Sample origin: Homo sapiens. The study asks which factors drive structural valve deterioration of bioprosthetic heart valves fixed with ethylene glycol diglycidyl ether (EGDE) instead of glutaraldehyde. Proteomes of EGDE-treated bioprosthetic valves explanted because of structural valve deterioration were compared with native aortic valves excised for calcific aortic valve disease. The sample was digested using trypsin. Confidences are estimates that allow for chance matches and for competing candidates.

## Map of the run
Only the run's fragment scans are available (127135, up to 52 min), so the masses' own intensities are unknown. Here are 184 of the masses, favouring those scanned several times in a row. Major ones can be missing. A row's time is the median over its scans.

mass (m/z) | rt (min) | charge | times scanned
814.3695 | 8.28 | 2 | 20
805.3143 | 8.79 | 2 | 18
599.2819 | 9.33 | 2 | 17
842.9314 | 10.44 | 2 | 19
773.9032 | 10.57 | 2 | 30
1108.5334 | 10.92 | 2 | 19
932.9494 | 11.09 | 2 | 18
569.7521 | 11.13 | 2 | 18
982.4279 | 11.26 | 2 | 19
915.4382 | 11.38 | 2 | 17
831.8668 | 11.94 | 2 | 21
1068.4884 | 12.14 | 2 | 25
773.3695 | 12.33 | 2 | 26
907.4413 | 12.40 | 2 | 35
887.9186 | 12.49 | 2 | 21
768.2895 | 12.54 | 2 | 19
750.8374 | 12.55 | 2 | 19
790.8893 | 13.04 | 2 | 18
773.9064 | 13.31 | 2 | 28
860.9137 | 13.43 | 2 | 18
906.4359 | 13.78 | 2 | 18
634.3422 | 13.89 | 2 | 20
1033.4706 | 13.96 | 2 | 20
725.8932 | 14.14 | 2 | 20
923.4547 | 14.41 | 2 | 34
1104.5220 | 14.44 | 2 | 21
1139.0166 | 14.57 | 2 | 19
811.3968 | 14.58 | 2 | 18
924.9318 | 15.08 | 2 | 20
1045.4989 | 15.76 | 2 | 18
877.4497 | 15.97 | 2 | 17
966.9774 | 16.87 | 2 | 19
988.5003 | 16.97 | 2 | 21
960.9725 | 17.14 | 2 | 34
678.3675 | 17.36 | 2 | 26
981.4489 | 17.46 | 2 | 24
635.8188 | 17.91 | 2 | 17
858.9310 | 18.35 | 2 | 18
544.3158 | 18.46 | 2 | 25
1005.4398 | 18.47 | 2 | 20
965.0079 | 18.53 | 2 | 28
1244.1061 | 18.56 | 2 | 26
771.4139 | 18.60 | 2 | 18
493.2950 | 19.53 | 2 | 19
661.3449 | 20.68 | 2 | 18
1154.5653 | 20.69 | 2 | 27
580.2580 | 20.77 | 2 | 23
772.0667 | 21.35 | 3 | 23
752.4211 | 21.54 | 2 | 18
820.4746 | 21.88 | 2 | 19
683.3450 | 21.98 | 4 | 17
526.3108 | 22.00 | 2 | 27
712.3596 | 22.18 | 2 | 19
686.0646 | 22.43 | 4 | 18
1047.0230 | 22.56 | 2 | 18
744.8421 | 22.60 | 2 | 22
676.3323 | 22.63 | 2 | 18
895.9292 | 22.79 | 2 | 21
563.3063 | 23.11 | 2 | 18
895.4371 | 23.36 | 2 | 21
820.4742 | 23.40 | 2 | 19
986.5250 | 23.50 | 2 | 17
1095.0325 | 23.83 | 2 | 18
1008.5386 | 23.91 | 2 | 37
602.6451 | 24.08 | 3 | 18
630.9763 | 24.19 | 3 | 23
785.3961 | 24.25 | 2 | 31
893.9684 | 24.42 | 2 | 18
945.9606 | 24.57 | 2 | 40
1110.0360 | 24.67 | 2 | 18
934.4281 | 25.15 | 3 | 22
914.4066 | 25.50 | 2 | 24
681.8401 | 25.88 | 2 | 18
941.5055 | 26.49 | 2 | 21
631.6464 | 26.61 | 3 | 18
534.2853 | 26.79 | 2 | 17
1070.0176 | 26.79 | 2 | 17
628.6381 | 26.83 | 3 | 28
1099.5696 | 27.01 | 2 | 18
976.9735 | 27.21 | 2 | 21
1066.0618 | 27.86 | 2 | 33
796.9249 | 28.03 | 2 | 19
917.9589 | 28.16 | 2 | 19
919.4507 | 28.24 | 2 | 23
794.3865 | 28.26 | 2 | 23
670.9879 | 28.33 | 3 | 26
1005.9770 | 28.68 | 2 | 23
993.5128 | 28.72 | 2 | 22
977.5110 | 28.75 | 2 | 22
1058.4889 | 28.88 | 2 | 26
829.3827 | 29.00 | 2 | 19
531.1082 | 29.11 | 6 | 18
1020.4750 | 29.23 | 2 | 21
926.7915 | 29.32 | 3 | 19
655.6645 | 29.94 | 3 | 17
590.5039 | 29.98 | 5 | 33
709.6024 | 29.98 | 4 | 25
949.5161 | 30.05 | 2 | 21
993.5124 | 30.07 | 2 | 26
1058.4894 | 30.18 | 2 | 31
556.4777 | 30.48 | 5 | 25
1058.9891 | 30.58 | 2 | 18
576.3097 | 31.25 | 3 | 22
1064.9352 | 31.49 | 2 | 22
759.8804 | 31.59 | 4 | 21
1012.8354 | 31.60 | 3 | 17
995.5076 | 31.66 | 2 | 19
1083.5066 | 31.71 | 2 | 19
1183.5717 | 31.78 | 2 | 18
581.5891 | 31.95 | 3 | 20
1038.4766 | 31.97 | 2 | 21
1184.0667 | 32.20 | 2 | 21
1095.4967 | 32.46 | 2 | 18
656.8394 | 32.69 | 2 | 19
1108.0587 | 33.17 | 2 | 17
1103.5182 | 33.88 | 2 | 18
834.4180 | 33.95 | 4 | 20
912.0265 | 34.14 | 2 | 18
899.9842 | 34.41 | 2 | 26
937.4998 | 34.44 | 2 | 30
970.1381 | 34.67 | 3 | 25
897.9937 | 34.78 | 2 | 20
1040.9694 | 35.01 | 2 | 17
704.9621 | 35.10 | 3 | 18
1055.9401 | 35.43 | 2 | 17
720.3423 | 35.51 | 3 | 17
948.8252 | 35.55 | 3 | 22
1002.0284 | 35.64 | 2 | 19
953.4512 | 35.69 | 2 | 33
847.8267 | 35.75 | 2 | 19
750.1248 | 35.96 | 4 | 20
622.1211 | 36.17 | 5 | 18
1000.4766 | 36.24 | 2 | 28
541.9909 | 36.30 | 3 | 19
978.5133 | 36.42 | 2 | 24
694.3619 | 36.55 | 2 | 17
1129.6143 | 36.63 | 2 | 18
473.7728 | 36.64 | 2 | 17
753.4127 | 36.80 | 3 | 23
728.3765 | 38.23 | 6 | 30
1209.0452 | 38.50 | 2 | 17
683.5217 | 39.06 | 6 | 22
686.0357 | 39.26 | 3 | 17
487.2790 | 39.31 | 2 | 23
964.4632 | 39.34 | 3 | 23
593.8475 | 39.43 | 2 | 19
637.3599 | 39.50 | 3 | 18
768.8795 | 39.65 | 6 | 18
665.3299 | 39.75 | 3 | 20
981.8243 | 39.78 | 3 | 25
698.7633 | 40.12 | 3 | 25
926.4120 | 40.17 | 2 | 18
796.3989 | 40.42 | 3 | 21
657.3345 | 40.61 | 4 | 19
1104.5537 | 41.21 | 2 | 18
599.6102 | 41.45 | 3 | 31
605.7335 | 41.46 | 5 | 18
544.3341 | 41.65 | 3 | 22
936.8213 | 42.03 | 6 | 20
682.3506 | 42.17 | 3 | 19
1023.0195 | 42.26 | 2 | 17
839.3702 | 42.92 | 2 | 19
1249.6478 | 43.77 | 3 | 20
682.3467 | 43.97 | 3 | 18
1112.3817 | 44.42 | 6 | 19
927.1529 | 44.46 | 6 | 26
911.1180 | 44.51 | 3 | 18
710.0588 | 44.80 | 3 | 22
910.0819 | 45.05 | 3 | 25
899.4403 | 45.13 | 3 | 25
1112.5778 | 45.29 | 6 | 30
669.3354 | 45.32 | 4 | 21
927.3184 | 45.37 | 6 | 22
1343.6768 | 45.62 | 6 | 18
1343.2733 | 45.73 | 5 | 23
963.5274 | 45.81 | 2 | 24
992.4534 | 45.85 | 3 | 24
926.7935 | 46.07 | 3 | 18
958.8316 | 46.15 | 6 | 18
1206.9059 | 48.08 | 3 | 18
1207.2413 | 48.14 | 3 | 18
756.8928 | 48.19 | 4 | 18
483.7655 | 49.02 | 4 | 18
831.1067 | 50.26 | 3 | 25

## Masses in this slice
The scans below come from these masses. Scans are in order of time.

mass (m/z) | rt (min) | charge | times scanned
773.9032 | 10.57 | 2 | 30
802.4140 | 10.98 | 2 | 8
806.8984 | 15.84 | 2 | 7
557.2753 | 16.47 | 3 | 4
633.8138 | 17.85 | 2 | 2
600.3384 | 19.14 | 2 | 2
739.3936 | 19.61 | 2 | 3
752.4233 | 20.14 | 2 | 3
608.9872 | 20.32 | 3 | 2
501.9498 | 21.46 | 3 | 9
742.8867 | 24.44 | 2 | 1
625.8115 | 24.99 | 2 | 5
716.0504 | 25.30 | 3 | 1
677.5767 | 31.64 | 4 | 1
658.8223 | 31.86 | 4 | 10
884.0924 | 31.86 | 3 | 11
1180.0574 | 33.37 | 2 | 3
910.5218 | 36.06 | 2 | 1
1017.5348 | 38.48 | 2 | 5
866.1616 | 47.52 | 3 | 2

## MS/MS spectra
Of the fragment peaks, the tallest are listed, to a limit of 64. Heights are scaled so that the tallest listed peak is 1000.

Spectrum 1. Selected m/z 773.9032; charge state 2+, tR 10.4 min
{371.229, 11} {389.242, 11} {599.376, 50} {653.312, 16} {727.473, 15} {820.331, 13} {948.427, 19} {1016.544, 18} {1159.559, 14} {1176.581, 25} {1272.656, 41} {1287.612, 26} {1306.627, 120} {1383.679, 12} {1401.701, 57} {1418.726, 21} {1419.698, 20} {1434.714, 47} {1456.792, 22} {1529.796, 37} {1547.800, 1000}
Explained peaks:
389.242: y3
599.376: y5
727.473: y6
1016.544: y8
1176.581: y9
653.312: y10 2+
371.229: b3
820.331: b6
948.427: b7
1287.612: y10-H2O
Candidate: LKEC[Carbamidomethyl]C[Carbamidomethyl]EKPLLEK, 0.90

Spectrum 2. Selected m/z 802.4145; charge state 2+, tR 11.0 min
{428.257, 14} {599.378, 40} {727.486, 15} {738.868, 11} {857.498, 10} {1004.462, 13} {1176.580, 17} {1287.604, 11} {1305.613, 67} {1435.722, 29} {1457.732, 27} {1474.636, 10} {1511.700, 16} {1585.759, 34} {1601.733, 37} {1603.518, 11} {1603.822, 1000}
Explained peaks:
599.378: y5
1176.580: y9
1305.613: y10
428.257: b3
1457.732: b11
1287.604: y10-H2O
1603.822: prec
Candidate: [Carbamidomethyl]-LKEC[Carbamidomethyl]C[Carbamidomethyl]EKPLLEK, 0.25; or LK[Carbamidomethyl]EC[Carbamidomethyl]C[Carbamidomethyl]EKPLLEK, 0.10

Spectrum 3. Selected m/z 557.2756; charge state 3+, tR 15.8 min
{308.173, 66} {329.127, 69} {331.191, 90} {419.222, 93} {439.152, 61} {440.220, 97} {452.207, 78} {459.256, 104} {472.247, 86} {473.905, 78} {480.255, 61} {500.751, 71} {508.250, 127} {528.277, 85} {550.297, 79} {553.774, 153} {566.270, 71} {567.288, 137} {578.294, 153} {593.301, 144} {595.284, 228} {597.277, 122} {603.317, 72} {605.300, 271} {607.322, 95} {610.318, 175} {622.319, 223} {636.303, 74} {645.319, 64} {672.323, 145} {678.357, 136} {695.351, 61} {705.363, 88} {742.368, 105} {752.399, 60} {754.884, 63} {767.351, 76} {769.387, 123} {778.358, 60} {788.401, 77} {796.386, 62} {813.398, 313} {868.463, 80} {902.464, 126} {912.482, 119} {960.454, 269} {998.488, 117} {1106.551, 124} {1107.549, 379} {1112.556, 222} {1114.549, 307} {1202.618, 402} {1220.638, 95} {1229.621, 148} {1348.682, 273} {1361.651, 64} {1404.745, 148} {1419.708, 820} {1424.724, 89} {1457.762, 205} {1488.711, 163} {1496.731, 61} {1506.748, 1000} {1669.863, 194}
Explained peaks:
419.222: y4
605.300: y5
742.368: y6
813.398: y7
912.482: y8
1106.551: y9
553.774: y9 2+
610.318: y10 2+
1348.682: y11
1419.708: y12
473.905: y12 3+
1506.748: y13
796.386: y7-NH3
1202.618: y10-NH3
1488.711: y13-H2O
308.173: int. LH[Carbamidomethyl]
508.250: int. AELH[Carbamidomethyl]
Candidate: YSAELH[Carbamidomethyl]VAHWNSAK, 0.90

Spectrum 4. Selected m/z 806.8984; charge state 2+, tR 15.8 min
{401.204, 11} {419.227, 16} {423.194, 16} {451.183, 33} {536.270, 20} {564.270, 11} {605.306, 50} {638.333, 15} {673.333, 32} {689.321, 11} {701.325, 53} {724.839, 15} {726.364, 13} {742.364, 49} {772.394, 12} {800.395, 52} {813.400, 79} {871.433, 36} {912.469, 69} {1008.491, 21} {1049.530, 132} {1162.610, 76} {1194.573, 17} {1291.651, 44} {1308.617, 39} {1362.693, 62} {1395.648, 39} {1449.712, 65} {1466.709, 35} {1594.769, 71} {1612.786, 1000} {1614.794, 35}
Compared with scan 3, the neutral mass is about 57.02 Da lighter. The peaks in common include scan 3's y4, y5, y6, y7 and y8. Moved by the same mass: that scan's y9 to 1049.530, y11 to 1291.651, y12 to 1362.693, y13 to 1449.712.
Explained peaks:
419.227: y4
605.306: y5
742.364: y6
813.400: y7
912.469: y8
1049.530: y9
1162.610: y10
1291.651: y11
1362.693: y12
1449.712: y13
451.183: b4
564.270: b5
701.325: b6
800.395: b7
871.433: b8
1008.491: b9
1194.573: b10
1308.617: b11
1395.648: b12
673.333: y12-NH3 2+
689.321: b12-H2O 2+
724.839: b13-H2O 2+
536.270: a5
1612.786: prec
401.204: int. SAEL
Candidate: YSAELHVAHWNSAK, 0.99

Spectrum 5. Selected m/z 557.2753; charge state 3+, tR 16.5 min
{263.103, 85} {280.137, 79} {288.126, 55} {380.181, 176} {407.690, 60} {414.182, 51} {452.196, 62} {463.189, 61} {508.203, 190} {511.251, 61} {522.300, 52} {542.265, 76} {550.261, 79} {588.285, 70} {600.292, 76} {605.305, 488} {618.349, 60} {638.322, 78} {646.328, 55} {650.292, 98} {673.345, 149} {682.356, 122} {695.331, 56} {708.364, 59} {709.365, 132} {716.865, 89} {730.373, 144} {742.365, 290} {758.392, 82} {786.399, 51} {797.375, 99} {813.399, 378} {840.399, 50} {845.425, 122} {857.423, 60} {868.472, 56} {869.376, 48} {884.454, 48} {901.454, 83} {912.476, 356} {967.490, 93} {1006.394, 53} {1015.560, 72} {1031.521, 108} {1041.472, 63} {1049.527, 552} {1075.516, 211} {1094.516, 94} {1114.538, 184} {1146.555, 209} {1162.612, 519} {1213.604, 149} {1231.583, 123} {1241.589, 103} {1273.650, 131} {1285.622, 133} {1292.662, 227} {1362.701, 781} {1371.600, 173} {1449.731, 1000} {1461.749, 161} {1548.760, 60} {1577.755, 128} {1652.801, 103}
Same precursor as scan 3. A modification may sit on another residue here, which would move the fragments between the two sites. The peaks in common include that scan's y5, y6, y7 and y8.
Explained peaks:
605.305: y5
742.365: y6
813.399: y7
912.476: y8
1049.527: y9
1162.612: y10
646.328: y11 2+
1362.701: y12
1449.731: y13
508.203: b4
857.423: b7
588.285: y5-NH3
1031.521: y9-H2O
1273.650: y11-H2O
673.345: y12-NH3 2+
716.865: y13-NH3 2+
Candidate: [Carbamidomethyl]-YSAELHVAHWNSAK, 0.85

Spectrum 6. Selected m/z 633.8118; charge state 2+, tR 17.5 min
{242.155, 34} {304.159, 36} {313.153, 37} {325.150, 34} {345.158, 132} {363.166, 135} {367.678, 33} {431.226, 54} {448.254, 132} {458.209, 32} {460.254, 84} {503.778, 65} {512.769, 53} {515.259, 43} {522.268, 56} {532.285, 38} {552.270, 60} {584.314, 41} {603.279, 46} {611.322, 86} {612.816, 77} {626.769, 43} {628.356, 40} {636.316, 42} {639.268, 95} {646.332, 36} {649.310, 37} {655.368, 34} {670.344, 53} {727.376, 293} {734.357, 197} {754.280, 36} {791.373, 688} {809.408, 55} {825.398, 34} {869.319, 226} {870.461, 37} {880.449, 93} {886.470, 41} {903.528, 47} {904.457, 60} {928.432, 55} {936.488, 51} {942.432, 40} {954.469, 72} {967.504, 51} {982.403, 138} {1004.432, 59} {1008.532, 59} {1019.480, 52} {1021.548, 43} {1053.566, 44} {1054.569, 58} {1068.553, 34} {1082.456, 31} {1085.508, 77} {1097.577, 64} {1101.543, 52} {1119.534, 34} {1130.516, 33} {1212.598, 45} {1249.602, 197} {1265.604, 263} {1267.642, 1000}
Explained peaks:
522.268: y4
734.357: y6
367.678: y6 2+
791.373: y7
904.457: y8
1119.534: y10
363.166: b3
727.376: y7-CH4SO
1101.543: y10-H2O
345.158: b3-H2O
515.259: b5-H2O
Candidate: FTNIGPDTM[Oxidation]RV, 0.98

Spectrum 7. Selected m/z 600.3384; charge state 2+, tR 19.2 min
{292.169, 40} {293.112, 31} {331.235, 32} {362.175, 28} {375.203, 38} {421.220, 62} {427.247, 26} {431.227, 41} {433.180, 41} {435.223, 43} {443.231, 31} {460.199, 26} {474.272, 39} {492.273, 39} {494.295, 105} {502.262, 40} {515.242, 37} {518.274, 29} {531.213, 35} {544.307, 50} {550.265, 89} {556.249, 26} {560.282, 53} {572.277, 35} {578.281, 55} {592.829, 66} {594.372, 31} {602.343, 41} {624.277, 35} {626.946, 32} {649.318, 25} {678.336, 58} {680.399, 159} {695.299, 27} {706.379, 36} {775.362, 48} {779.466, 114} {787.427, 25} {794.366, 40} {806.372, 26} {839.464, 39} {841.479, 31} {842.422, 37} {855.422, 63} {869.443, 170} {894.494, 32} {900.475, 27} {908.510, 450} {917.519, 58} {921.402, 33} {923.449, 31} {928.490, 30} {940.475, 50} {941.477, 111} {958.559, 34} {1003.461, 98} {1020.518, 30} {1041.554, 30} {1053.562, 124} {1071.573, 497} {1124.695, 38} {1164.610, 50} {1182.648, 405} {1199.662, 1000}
Explained peaks:
331.235: y3
494.295: y4
680.399: y6
779.466: y7
908.510: y8
1071.573: y9
292.169: b2
706.379: b6
869.443: b7
435.223: b7 2+
940.475: b8
1053.562: b9
502.262: b4-H2O
923.449: b8-NH3
518.274: b9-H2O 2+
1199.662: prec
Candidate: KYEVSVYALK, 0.99

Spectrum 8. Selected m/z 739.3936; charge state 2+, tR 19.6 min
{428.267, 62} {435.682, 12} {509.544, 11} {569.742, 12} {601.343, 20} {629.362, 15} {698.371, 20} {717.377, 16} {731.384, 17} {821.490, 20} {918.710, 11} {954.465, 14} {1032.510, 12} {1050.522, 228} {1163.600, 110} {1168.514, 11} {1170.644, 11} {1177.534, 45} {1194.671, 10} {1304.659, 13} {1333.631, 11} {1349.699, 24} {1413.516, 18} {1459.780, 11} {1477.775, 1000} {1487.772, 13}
Explained peaks:
1050.522: y10
1163.600: y11
1349.699: y12
428.267: b3
1032.510: y10-H2O
1477.775: prec
Candidate: KWLPSSSPVTGYR, 0.80

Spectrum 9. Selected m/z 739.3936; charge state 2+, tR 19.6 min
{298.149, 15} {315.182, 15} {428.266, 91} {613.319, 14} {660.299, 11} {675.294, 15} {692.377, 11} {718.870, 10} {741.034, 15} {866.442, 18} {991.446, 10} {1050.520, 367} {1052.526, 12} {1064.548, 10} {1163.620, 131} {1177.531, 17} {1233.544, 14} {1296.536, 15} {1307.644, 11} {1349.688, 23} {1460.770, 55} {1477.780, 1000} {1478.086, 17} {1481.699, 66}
Explained peaks:
692.377: y6
866.442: y8
1050.520: y10
1163.620: y11
1349.688: y12
315.182: b2
428.266: b3
1477.780: prec
Candidate: KWLPSSSPVTGYR, 0.90

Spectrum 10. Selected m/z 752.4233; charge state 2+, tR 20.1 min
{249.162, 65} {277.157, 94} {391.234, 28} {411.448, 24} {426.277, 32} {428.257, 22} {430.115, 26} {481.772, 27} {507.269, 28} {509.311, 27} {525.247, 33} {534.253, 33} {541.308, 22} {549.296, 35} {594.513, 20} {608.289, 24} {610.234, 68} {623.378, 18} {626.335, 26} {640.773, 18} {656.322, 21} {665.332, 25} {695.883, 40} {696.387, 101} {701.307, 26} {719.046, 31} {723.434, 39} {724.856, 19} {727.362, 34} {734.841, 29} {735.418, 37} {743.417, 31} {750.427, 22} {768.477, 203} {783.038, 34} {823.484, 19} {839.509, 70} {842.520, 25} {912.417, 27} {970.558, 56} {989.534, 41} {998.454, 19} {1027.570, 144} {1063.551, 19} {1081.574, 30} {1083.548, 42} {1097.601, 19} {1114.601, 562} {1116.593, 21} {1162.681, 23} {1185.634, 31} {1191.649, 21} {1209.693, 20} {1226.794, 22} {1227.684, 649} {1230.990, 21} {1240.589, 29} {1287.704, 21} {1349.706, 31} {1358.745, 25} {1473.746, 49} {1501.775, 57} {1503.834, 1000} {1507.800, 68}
Explained peaks:
768.477: y7
839.509: y8
970.558: y9
1027.570: y10
1114.601: y11
1227.684: y12
695.883: y13 2+
277.157: b2
665.332: b6
989.534: b9
549.296: y11-NH3 2+
1209.693: y12-H2O
249.162: a2
743.417: prec-H2O 2+
1503.834: prec
Candidate: IYISGMAPRPSLAK, 0.99

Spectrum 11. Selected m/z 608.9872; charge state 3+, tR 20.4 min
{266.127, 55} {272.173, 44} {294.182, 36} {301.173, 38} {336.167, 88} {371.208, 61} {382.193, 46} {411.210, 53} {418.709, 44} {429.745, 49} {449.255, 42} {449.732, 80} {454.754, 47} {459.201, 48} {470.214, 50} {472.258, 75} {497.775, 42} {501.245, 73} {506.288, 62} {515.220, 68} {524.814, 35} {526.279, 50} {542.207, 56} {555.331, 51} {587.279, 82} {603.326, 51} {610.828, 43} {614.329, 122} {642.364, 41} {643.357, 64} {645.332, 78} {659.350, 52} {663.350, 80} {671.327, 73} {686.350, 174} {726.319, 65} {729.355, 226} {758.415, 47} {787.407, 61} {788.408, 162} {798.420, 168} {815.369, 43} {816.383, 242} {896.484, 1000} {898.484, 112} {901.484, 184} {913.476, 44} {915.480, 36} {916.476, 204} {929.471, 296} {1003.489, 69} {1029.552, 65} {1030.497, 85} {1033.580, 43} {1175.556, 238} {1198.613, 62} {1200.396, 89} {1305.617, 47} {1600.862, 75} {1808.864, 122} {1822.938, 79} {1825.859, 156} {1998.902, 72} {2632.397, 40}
Explained peaks:
371.208: y3
472.258: y4
587.279: y5
686.350: y6
896.484: y8
501.245: b4
614.329: b5
729.355: b6
816.383: b7
929.471: b8
610.828: b11-H2O 2+
787.407: b14-H2O 2+
663.350: int. PLVDTH
Candidate: RETNLDSLPLVDTHSK, 0.99

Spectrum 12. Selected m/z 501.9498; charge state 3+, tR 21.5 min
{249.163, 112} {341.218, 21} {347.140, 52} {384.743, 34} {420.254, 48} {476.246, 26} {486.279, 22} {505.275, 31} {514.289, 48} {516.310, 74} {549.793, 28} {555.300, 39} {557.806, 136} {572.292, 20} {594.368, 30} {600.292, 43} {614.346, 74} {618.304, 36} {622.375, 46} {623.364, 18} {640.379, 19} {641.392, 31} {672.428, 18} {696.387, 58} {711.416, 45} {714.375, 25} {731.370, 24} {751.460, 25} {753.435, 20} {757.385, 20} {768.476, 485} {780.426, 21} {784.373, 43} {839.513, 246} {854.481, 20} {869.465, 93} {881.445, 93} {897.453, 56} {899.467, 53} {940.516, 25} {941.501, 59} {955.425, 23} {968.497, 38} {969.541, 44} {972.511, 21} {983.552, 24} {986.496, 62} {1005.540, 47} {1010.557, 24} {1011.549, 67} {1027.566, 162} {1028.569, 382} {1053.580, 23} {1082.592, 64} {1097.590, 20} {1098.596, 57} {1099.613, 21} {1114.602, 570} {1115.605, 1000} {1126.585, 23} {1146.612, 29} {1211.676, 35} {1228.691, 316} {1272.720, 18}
Same neutral mass as scan 10, at another charge. Shared peaks include that scan's y7, y8, y10 and y11.
Explained peaks:
768.476: y7
384.743: y7 2+
839.513: y8
420.254: y8 2+
1027.566: y10
514.289: y10 2+
1114.602: y11
557.806: y11 2+
614.346: y12 2+
751.460: y7-NH3
1010.557: y10-NH3
505.275: y10-H2O 2+
1097.590: y11-NH3
972.511: b9-NH3
249.163: a2
347.140: int. SGMA
Candidate: IYISGMAPRPSLAK, 0.90

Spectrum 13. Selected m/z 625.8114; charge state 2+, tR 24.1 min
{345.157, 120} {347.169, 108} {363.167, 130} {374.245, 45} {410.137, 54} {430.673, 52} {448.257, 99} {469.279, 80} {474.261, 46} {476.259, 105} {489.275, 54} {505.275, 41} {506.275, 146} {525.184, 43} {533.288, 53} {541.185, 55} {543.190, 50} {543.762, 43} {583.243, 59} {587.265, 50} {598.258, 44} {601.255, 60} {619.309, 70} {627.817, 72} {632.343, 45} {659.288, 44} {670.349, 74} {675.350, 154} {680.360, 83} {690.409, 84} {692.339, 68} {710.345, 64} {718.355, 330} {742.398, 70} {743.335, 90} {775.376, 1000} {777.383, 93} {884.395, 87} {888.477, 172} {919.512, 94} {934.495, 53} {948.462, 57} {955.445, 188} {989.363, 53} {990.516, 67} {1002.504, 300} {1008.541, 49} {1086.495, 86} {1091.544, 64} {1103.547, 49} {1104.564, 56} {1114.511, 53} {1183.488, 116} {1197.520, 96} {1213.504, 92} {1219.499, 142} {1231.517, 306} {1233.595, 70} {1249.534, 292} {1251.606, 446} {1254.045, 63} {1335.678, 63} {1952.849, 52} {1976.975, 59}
Relative to scan 6, the neutral mass is about 16.00 Da lighter. Shared peaks include that scan's b3. Shifted by that mass: that scan's y4 to 506.275, y6 to 718.355, y7 to 775.376, y10 to 1103.547.
Explained peaks:
506.275: y4
718.355: y6
775.376: y7
1002.504: y9
1103.547: y10
363.167: b3
543.762: y10-NH3 2+
345.157: b3-H2O
Candidate: FTNIGPDTMRV, 0.99

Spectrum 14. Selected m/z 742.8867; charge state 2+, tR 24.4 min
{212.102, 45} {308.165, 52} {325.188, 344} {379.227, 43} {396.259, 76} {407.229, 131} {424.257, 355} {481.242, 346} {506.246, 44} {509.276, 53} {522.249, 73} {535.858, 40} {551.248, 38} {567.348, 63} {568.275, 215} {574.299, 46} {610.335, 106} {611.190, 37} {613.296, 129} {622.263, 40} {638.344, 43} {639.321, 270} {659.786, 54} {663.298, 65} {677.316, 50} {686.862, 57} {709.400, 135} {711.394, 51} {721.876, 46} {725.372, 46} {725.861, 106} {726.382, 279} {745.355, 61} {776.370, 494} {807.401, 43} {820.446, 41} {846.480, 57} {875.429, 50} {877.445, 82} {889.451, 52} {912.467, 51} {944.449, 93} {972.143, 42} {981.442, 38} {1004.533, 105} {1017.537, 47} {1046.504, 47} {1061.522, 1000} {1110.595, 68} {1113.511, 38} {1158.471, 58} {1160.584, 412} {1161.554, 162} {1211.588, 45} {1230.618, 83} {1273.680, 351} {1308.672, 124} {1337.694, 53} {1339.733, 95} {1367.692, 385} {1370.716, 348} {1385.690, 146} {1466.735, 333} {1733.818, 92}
Explained peaks:
481.242: y4
568.275: y5
639.321: y6
776.370: y7
875.429: y8
1061.522: y9
1160.584: y10
1273.680: y11
1370.716: y12
212.102: b2
325.188: b3
424.257: b4
610.335: b5
709.400: b6
1004.533: b9
1230.618: b11
1367.692: b12
522.249: y9-H2O 2+
308.165: b3-NH3
407.229: b4-NH3
396.259: a4
Candidate: NPLVWVHASPEHV, 0.99

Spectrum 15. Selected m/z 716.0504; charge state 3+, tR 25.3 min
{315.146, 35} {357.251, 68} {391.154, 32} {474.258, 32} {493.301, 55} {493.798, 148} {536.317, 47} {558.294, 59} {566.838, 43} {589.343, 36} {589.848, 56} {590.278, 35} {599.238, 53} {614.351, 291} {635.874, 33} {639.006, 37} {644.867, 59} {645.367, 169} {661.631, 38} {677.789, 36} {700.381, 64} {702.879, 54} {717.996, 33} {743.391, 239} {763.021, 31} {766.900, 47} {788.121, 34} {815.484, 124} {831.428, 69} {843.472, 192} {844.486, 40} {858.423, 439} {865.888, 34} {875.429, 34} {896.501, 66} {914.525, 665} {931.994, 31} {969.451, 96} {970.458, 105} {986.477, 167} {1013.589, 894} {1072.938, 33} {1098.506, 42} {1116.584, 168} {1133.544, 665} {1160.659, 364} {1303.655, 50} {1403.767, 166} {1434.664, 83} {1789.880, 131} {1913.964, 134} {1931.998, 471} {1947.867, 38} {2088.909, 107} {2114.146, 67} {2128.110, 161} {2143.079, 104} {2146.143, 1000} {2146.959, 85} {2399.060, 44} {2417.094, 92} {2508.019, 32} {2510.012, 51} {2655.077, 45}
Explained peaks:
357.251: y3
614.351: y6
743.391: y7
858.423: y8
986.477: y9
1133.544: y10
1303.655: y12
1931.998: y18
536.317: b5
843.472: b8
914.525: b9
1013.589: b10
1160.659: b11
644.867: b12 2+
1403.767: b13
766.900: b14 2+
1789.880: b17
969.451: y9-NH3
1913.964: y18-H2O
896.501: b9-H2O
815.484: a8
2146.143: prec
970.458: y9-NH3 isotope
Candidate: TIALHHGLAVFQDEGAEPLK, 0.99

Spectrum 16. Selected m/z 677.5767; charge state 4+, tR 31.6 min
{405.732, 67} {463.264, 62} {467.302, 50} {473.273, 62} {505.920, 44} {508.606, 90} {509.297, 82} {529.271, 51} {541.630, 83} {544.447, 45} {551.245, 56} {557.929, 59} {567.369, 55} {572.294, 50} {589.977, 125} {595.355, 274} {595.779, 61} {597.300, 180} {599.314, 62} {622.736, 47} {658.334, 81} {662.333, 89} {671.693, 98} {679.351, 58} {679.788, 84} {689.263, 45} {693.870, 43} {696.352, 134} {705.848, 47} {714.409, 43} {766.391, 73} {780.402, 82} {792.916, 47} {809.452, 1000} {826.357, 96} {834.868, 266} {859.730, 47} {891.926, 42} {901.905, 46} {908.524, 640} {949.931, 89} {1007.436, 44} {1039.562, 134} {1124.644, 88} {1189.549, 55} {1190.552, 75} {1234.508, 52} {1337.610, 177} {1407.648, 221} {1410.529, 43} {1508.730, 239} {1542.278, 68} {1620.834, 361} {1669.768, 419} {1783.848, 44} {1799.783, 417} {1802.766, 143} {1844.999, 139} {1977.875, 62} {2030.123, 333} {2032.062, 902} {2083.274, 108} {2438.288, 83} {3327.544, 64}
Explained peaks:
766.391: y6
1189.549: y9
1407.648: y11
1508.730: y12
834.868: y13 2+
1799.783: y14
949.931: y15 2+
1007.436: y16 2+
595.355: b5
809.452: b7
908.524: b8
1039.562: b9
826.357: y13-NH3 2+
1190.552: y9 isotope
Candidate: LVRPEVDVMC[Carbamidomethyl]TAFH[Carbamidomethyl]DNEETFLK, 0.25; or LVRPEVDVMC[Carbamidomethyl]TAFHD[Carbamidomethyl]NEETFLK, 0.10

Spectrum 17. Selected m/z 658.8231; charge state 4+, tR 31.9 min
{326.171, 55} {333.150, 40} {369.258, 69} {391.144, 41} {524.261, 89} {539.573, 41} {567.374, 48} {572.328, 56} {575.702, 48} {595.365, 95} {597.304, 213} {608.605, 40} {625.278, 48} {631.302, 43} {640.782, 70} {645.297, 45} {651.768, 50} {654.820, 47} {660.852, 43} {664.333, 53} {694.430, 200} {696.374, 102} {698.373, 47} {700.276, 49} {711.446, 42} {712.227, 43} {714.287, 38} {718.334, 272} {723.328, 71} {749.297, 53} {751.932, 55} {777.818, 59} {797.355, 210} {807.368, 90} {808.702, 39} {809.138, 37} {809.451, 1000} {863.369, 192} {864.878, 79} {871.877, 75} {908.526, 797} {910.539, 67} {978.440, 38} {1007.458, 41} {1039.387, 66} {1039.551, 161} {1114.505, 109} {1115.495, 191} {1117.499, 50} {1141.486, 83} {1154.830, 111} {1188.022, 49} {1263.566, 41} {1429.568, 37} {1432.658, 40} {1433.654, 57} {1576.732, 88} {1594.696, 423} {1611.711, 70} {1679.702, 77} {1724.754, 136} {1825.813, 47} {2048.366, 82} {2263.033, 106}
Explained peaks:
1114.505: y9
631.302: y10 2+
1433.654: y12
797.355: y13 2+
1724.754: y14
608.605: y15 3+
807.368: y20 3+
369.258: b3
595.365: b5
694.430: b6
809.451: b7
908.526: b8
1039.551: b9
1007.458: b17 2+
326.171: int. PEV
391.144: int. VMC[Carbamidomethyl]
Candidate: LVRPEVDVMC[Carbamidomethyl]TAFHDNEET[Dehydrated]FLK, 0.45; or LVRPEVDVMC[Carbamidomethyl]TAFHDNEE[Dehydrated]TFLK, 0.25; or LVRPEVDVMC[Carbamidomethyl]T[Dehydrated]AFHDNEETFLK, 0.05

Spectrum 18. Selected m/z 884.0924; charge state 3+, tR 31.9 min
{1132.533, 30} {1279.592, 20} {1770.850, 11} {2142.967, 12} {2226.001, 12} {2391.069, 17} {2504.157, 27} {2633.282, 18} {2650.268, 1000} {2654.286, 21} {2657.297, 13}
Explained peaks:
1132.533: y9
1279.592: y10
1770.850: b15
2142.967: b18
2391.069: b20
2504.157: b21
2226.001: b19-H2O
2650.268: prec
Candidate: LVRPEVDVMC[Carbamidomethyl]TAFHDNEETFLK, 0.90

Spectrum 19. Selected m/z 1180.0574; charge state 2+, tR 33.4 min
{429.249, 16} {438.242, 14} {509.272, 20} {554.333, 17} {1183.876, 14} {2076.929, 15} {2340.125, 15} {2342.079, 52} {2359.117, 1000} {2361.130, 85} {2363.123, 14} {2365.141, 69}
Explained peaks:
438.242: y3
509.272: y4
554.333: b7
2359.117: prec
Candidate: GLLGGGVSVEDC[Carbamidomethyl]C[Carbamidomethyl]LNTAFAYQK, 0.60

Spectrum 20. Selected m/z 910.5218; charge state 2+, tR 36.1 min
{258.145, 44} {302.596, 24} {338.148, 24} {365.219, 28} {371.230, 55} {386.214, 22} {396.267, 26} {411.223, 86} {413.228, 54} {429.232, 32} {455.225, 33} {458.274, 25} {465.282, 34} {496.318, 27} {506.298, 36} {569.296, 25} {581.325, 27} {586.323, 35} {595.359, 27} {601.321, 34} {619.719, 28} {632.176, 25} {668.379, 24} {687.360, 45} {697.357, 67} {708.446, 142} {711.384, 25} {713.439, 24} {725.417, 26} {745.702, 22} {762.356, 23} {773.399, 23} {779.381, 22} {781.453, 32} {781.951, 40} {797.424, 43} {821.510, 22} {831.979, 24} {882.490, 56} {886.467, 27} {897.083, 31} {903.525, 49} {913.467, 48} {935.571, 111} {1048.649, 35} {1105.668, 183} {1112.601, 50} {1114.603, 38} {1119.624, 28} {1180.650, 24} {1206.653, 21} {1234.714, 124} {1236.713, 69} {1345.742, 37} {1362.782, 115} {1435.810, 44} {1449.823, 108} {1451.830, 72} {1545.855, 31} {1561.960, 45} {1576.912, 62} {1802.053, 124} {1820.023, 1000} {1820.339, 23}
Explained peaks:
595.359: y5
708.446: y6
821.510: y7
935.571: y8
1048.649: y9
1105.668: y10
1234.714: y11
1362.782: y12
1449.823: y13
725.417: y13 2+
781.951: y14 2+
258.145: b3
371.230: b4
586.323: b6
1112.601: b11
1345.742: y12-NH3
1545.855: y14-NH3
569.296: b6-NH3
697.357: b7-H2O
1820.023: prec
465.282: int. ILTH
Candidate: SAVLSQEGINILTHLPK, 0.99

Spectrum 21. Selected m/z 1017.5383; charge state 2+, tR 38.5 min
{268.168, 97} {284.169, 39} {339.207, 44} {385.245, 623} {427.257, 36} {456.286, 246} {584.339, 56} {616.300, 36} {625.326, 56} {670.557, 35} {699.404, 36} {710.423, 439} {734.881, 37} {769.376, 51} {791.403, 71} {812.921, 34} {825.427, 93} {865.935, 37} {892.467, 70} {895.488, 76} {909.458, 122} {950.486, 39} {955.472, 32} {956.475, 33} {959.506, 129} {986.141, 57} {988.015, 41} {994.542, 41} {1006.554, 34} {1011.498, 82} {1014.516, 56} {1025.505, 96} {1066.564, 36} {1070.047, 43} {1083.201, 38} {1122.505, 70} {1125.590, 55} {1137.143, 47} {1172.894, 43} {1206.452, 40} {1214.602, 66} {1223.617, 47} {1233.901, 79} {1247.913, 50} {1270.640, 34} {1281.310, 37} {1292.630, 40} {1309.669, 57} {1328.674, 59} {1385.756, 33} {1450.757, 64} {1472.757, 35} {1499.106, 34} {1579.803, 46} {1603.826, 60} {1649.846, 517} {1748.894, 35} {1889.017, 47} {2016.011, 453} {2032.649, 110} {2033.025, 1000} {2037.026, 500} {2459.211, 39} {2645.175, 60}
Explained peaks:
385.245: y4
456.286: y5
584.339: y6
791.403: b6
1025.505: b8
1223.617: b10
1450.757: b12
1649.846: b14
825.427: b14 2+
909.458: b16 2+
895.488: y9-NH3
950.486: b17-NH3 2+
268.168: int. PAV
Candidate: ITYYHLSFPTNIQAPAVV, 0.90

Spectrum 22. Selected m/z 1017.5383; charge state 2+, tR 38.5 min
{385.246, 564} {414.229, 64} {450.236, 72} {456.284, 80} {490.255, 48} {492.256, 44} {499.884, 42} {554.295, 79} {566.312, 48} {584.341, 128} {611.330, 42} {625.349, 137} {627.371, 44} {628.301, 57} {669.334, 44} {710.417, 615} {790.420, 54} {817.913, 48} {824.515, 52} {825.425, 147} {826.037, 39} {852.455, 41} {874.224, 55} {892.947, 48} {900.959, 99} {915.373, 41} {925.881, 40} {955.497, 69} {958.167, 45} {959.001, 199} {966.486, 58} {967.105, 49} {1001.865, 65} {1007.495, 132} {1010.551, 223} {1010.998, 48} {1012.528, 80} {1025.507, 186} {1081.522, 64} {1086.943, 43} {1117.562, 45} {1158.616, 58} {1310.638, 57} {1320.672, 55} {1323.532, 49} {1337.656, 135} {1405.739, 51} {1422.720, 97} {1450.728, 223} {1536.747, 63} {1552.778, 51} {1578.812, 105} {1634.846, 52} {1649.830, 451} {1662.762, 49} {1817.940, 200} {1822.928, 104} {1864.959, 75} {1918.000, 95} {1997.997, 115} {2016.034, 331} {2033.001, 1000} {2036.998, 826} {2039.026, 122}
Same precursor as scan 21 and at about the same time. Recurring here: scan 21's b8, b12, b14, b14 2+, y4, y5 and y6.
Explained peaks:
385.246: y4
456.284: y5
584.341: y6
1025.507: b8
1337.656: b11
669.334: b11 2+
1450.728: b12
1578.812: b13
1649.830: b14
825.425: b14 2+
1817.940: b16
959.001: b17 2+
1007.495: b8-H2O
900.959: b16-NH3 2+
554.295: int. PTNIQ
Candidate: ITYYHLSFPTNIQAPAVV, 0.90

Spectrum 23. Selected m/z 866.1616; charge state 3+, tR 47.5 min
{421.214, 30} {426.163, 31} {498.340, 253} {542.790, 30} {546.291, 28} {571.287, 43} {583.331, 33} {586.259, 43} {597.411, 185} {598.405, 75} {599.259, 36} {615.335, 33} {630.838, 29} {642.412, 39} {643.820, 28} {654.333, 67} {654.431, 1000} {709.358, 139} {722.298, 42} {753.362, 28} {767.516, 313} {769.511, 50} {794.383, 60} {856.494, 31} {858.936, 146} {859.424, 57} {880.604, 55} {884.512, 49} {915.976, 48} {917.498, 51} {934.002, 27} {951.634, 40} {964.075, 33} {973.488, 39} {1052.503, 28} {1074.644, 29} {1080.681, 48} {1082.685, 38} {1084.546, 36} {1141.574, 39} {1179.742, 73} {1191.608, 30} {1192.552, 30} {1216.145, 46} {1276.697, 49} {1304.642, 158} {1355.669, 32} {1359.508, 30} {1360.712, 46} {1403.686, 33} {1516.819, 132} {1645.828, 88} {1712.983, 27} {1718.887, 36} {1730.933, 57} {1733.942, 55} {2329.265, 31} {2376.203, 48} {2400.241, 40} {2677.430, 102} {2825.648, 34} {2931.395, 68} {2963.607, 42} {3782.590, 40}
Explained peaks:
498.340: y4
597.411: y5
654.431: y6
767.516: y7
880.604: y8
951.634: y9
1080.681: y10
1179.742: y11
1084.546: b9
1141.574: b10
571.287: b10 2+
1304.642: b11
709.358: b12 2+
1645.828: b14
858.936: b15 2+
643.820: b11-H2O 2+
Candidate: IRLPDDC[Carbamidomethyl]TIGYIVEALLGVPLIR, 0.90

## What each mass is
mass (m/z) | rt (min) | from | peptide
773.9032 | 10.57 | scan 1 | LKEC[Carbamidomethyl]C[Carbamidomethyl]EKPLLEK
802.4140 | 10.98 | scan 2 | [Carbamidomethyl]-LKEC[Carbamidomethyl]C[Carbamidomethyl]EKPLLEK (only a guess)
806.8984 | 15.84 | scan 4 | YSAELHVAHWNSAK
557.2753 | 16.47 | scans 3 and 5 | YSAELH[Carbamidomethyl]VAHWNSAK
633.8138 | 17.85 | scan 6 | FTNIGPDTM[Oxidation]RV
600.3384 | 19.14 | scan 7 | KYEVSVYALK
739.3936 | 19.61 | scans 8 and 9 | KWLPSSSPVTGYR
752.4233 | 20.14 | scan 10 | IYISGMAPRPSLAK
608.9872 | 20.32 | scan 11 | RETNLDSLPLVDTHSK
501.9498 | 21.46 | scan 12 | IYISGMAPRPSLAK
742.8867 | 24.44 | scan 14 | NPLVWVHASPEHV
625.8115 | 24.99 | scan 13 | FTNIGPDTMRV
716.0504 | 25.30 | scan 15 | TIALHHGLAVFQDEGAEPLK
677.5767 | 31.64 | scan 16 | LVRPEVDVMC[Carbamidomethyl]TAFH[Carbamidomethyl]DNEETFLK (only a guess)
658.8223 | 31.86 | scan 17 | LVRPEVDVMC[Carbamidomethyl]TAFHDNEET[Dehydrated]FLK (only a guess)
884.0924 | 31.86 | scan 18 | LVRPEVDVMC[Carbamidomethyl]TAFHDNEETFLK
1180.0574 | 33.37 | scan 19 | GLLGGGVSVEDC[Carbamidomethyl]C[Carbamidomethyl]LNTAFAYQK (uncertain)
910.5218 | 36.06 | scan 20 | SAVLSQEGINILTHLPK
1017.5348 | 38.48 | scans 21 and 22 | ITYYHLSFPTNIQAPAVV
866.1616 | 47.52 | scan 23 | IRLPDDC[Carbamidomethyl]TIGYIVEALLGVPLIR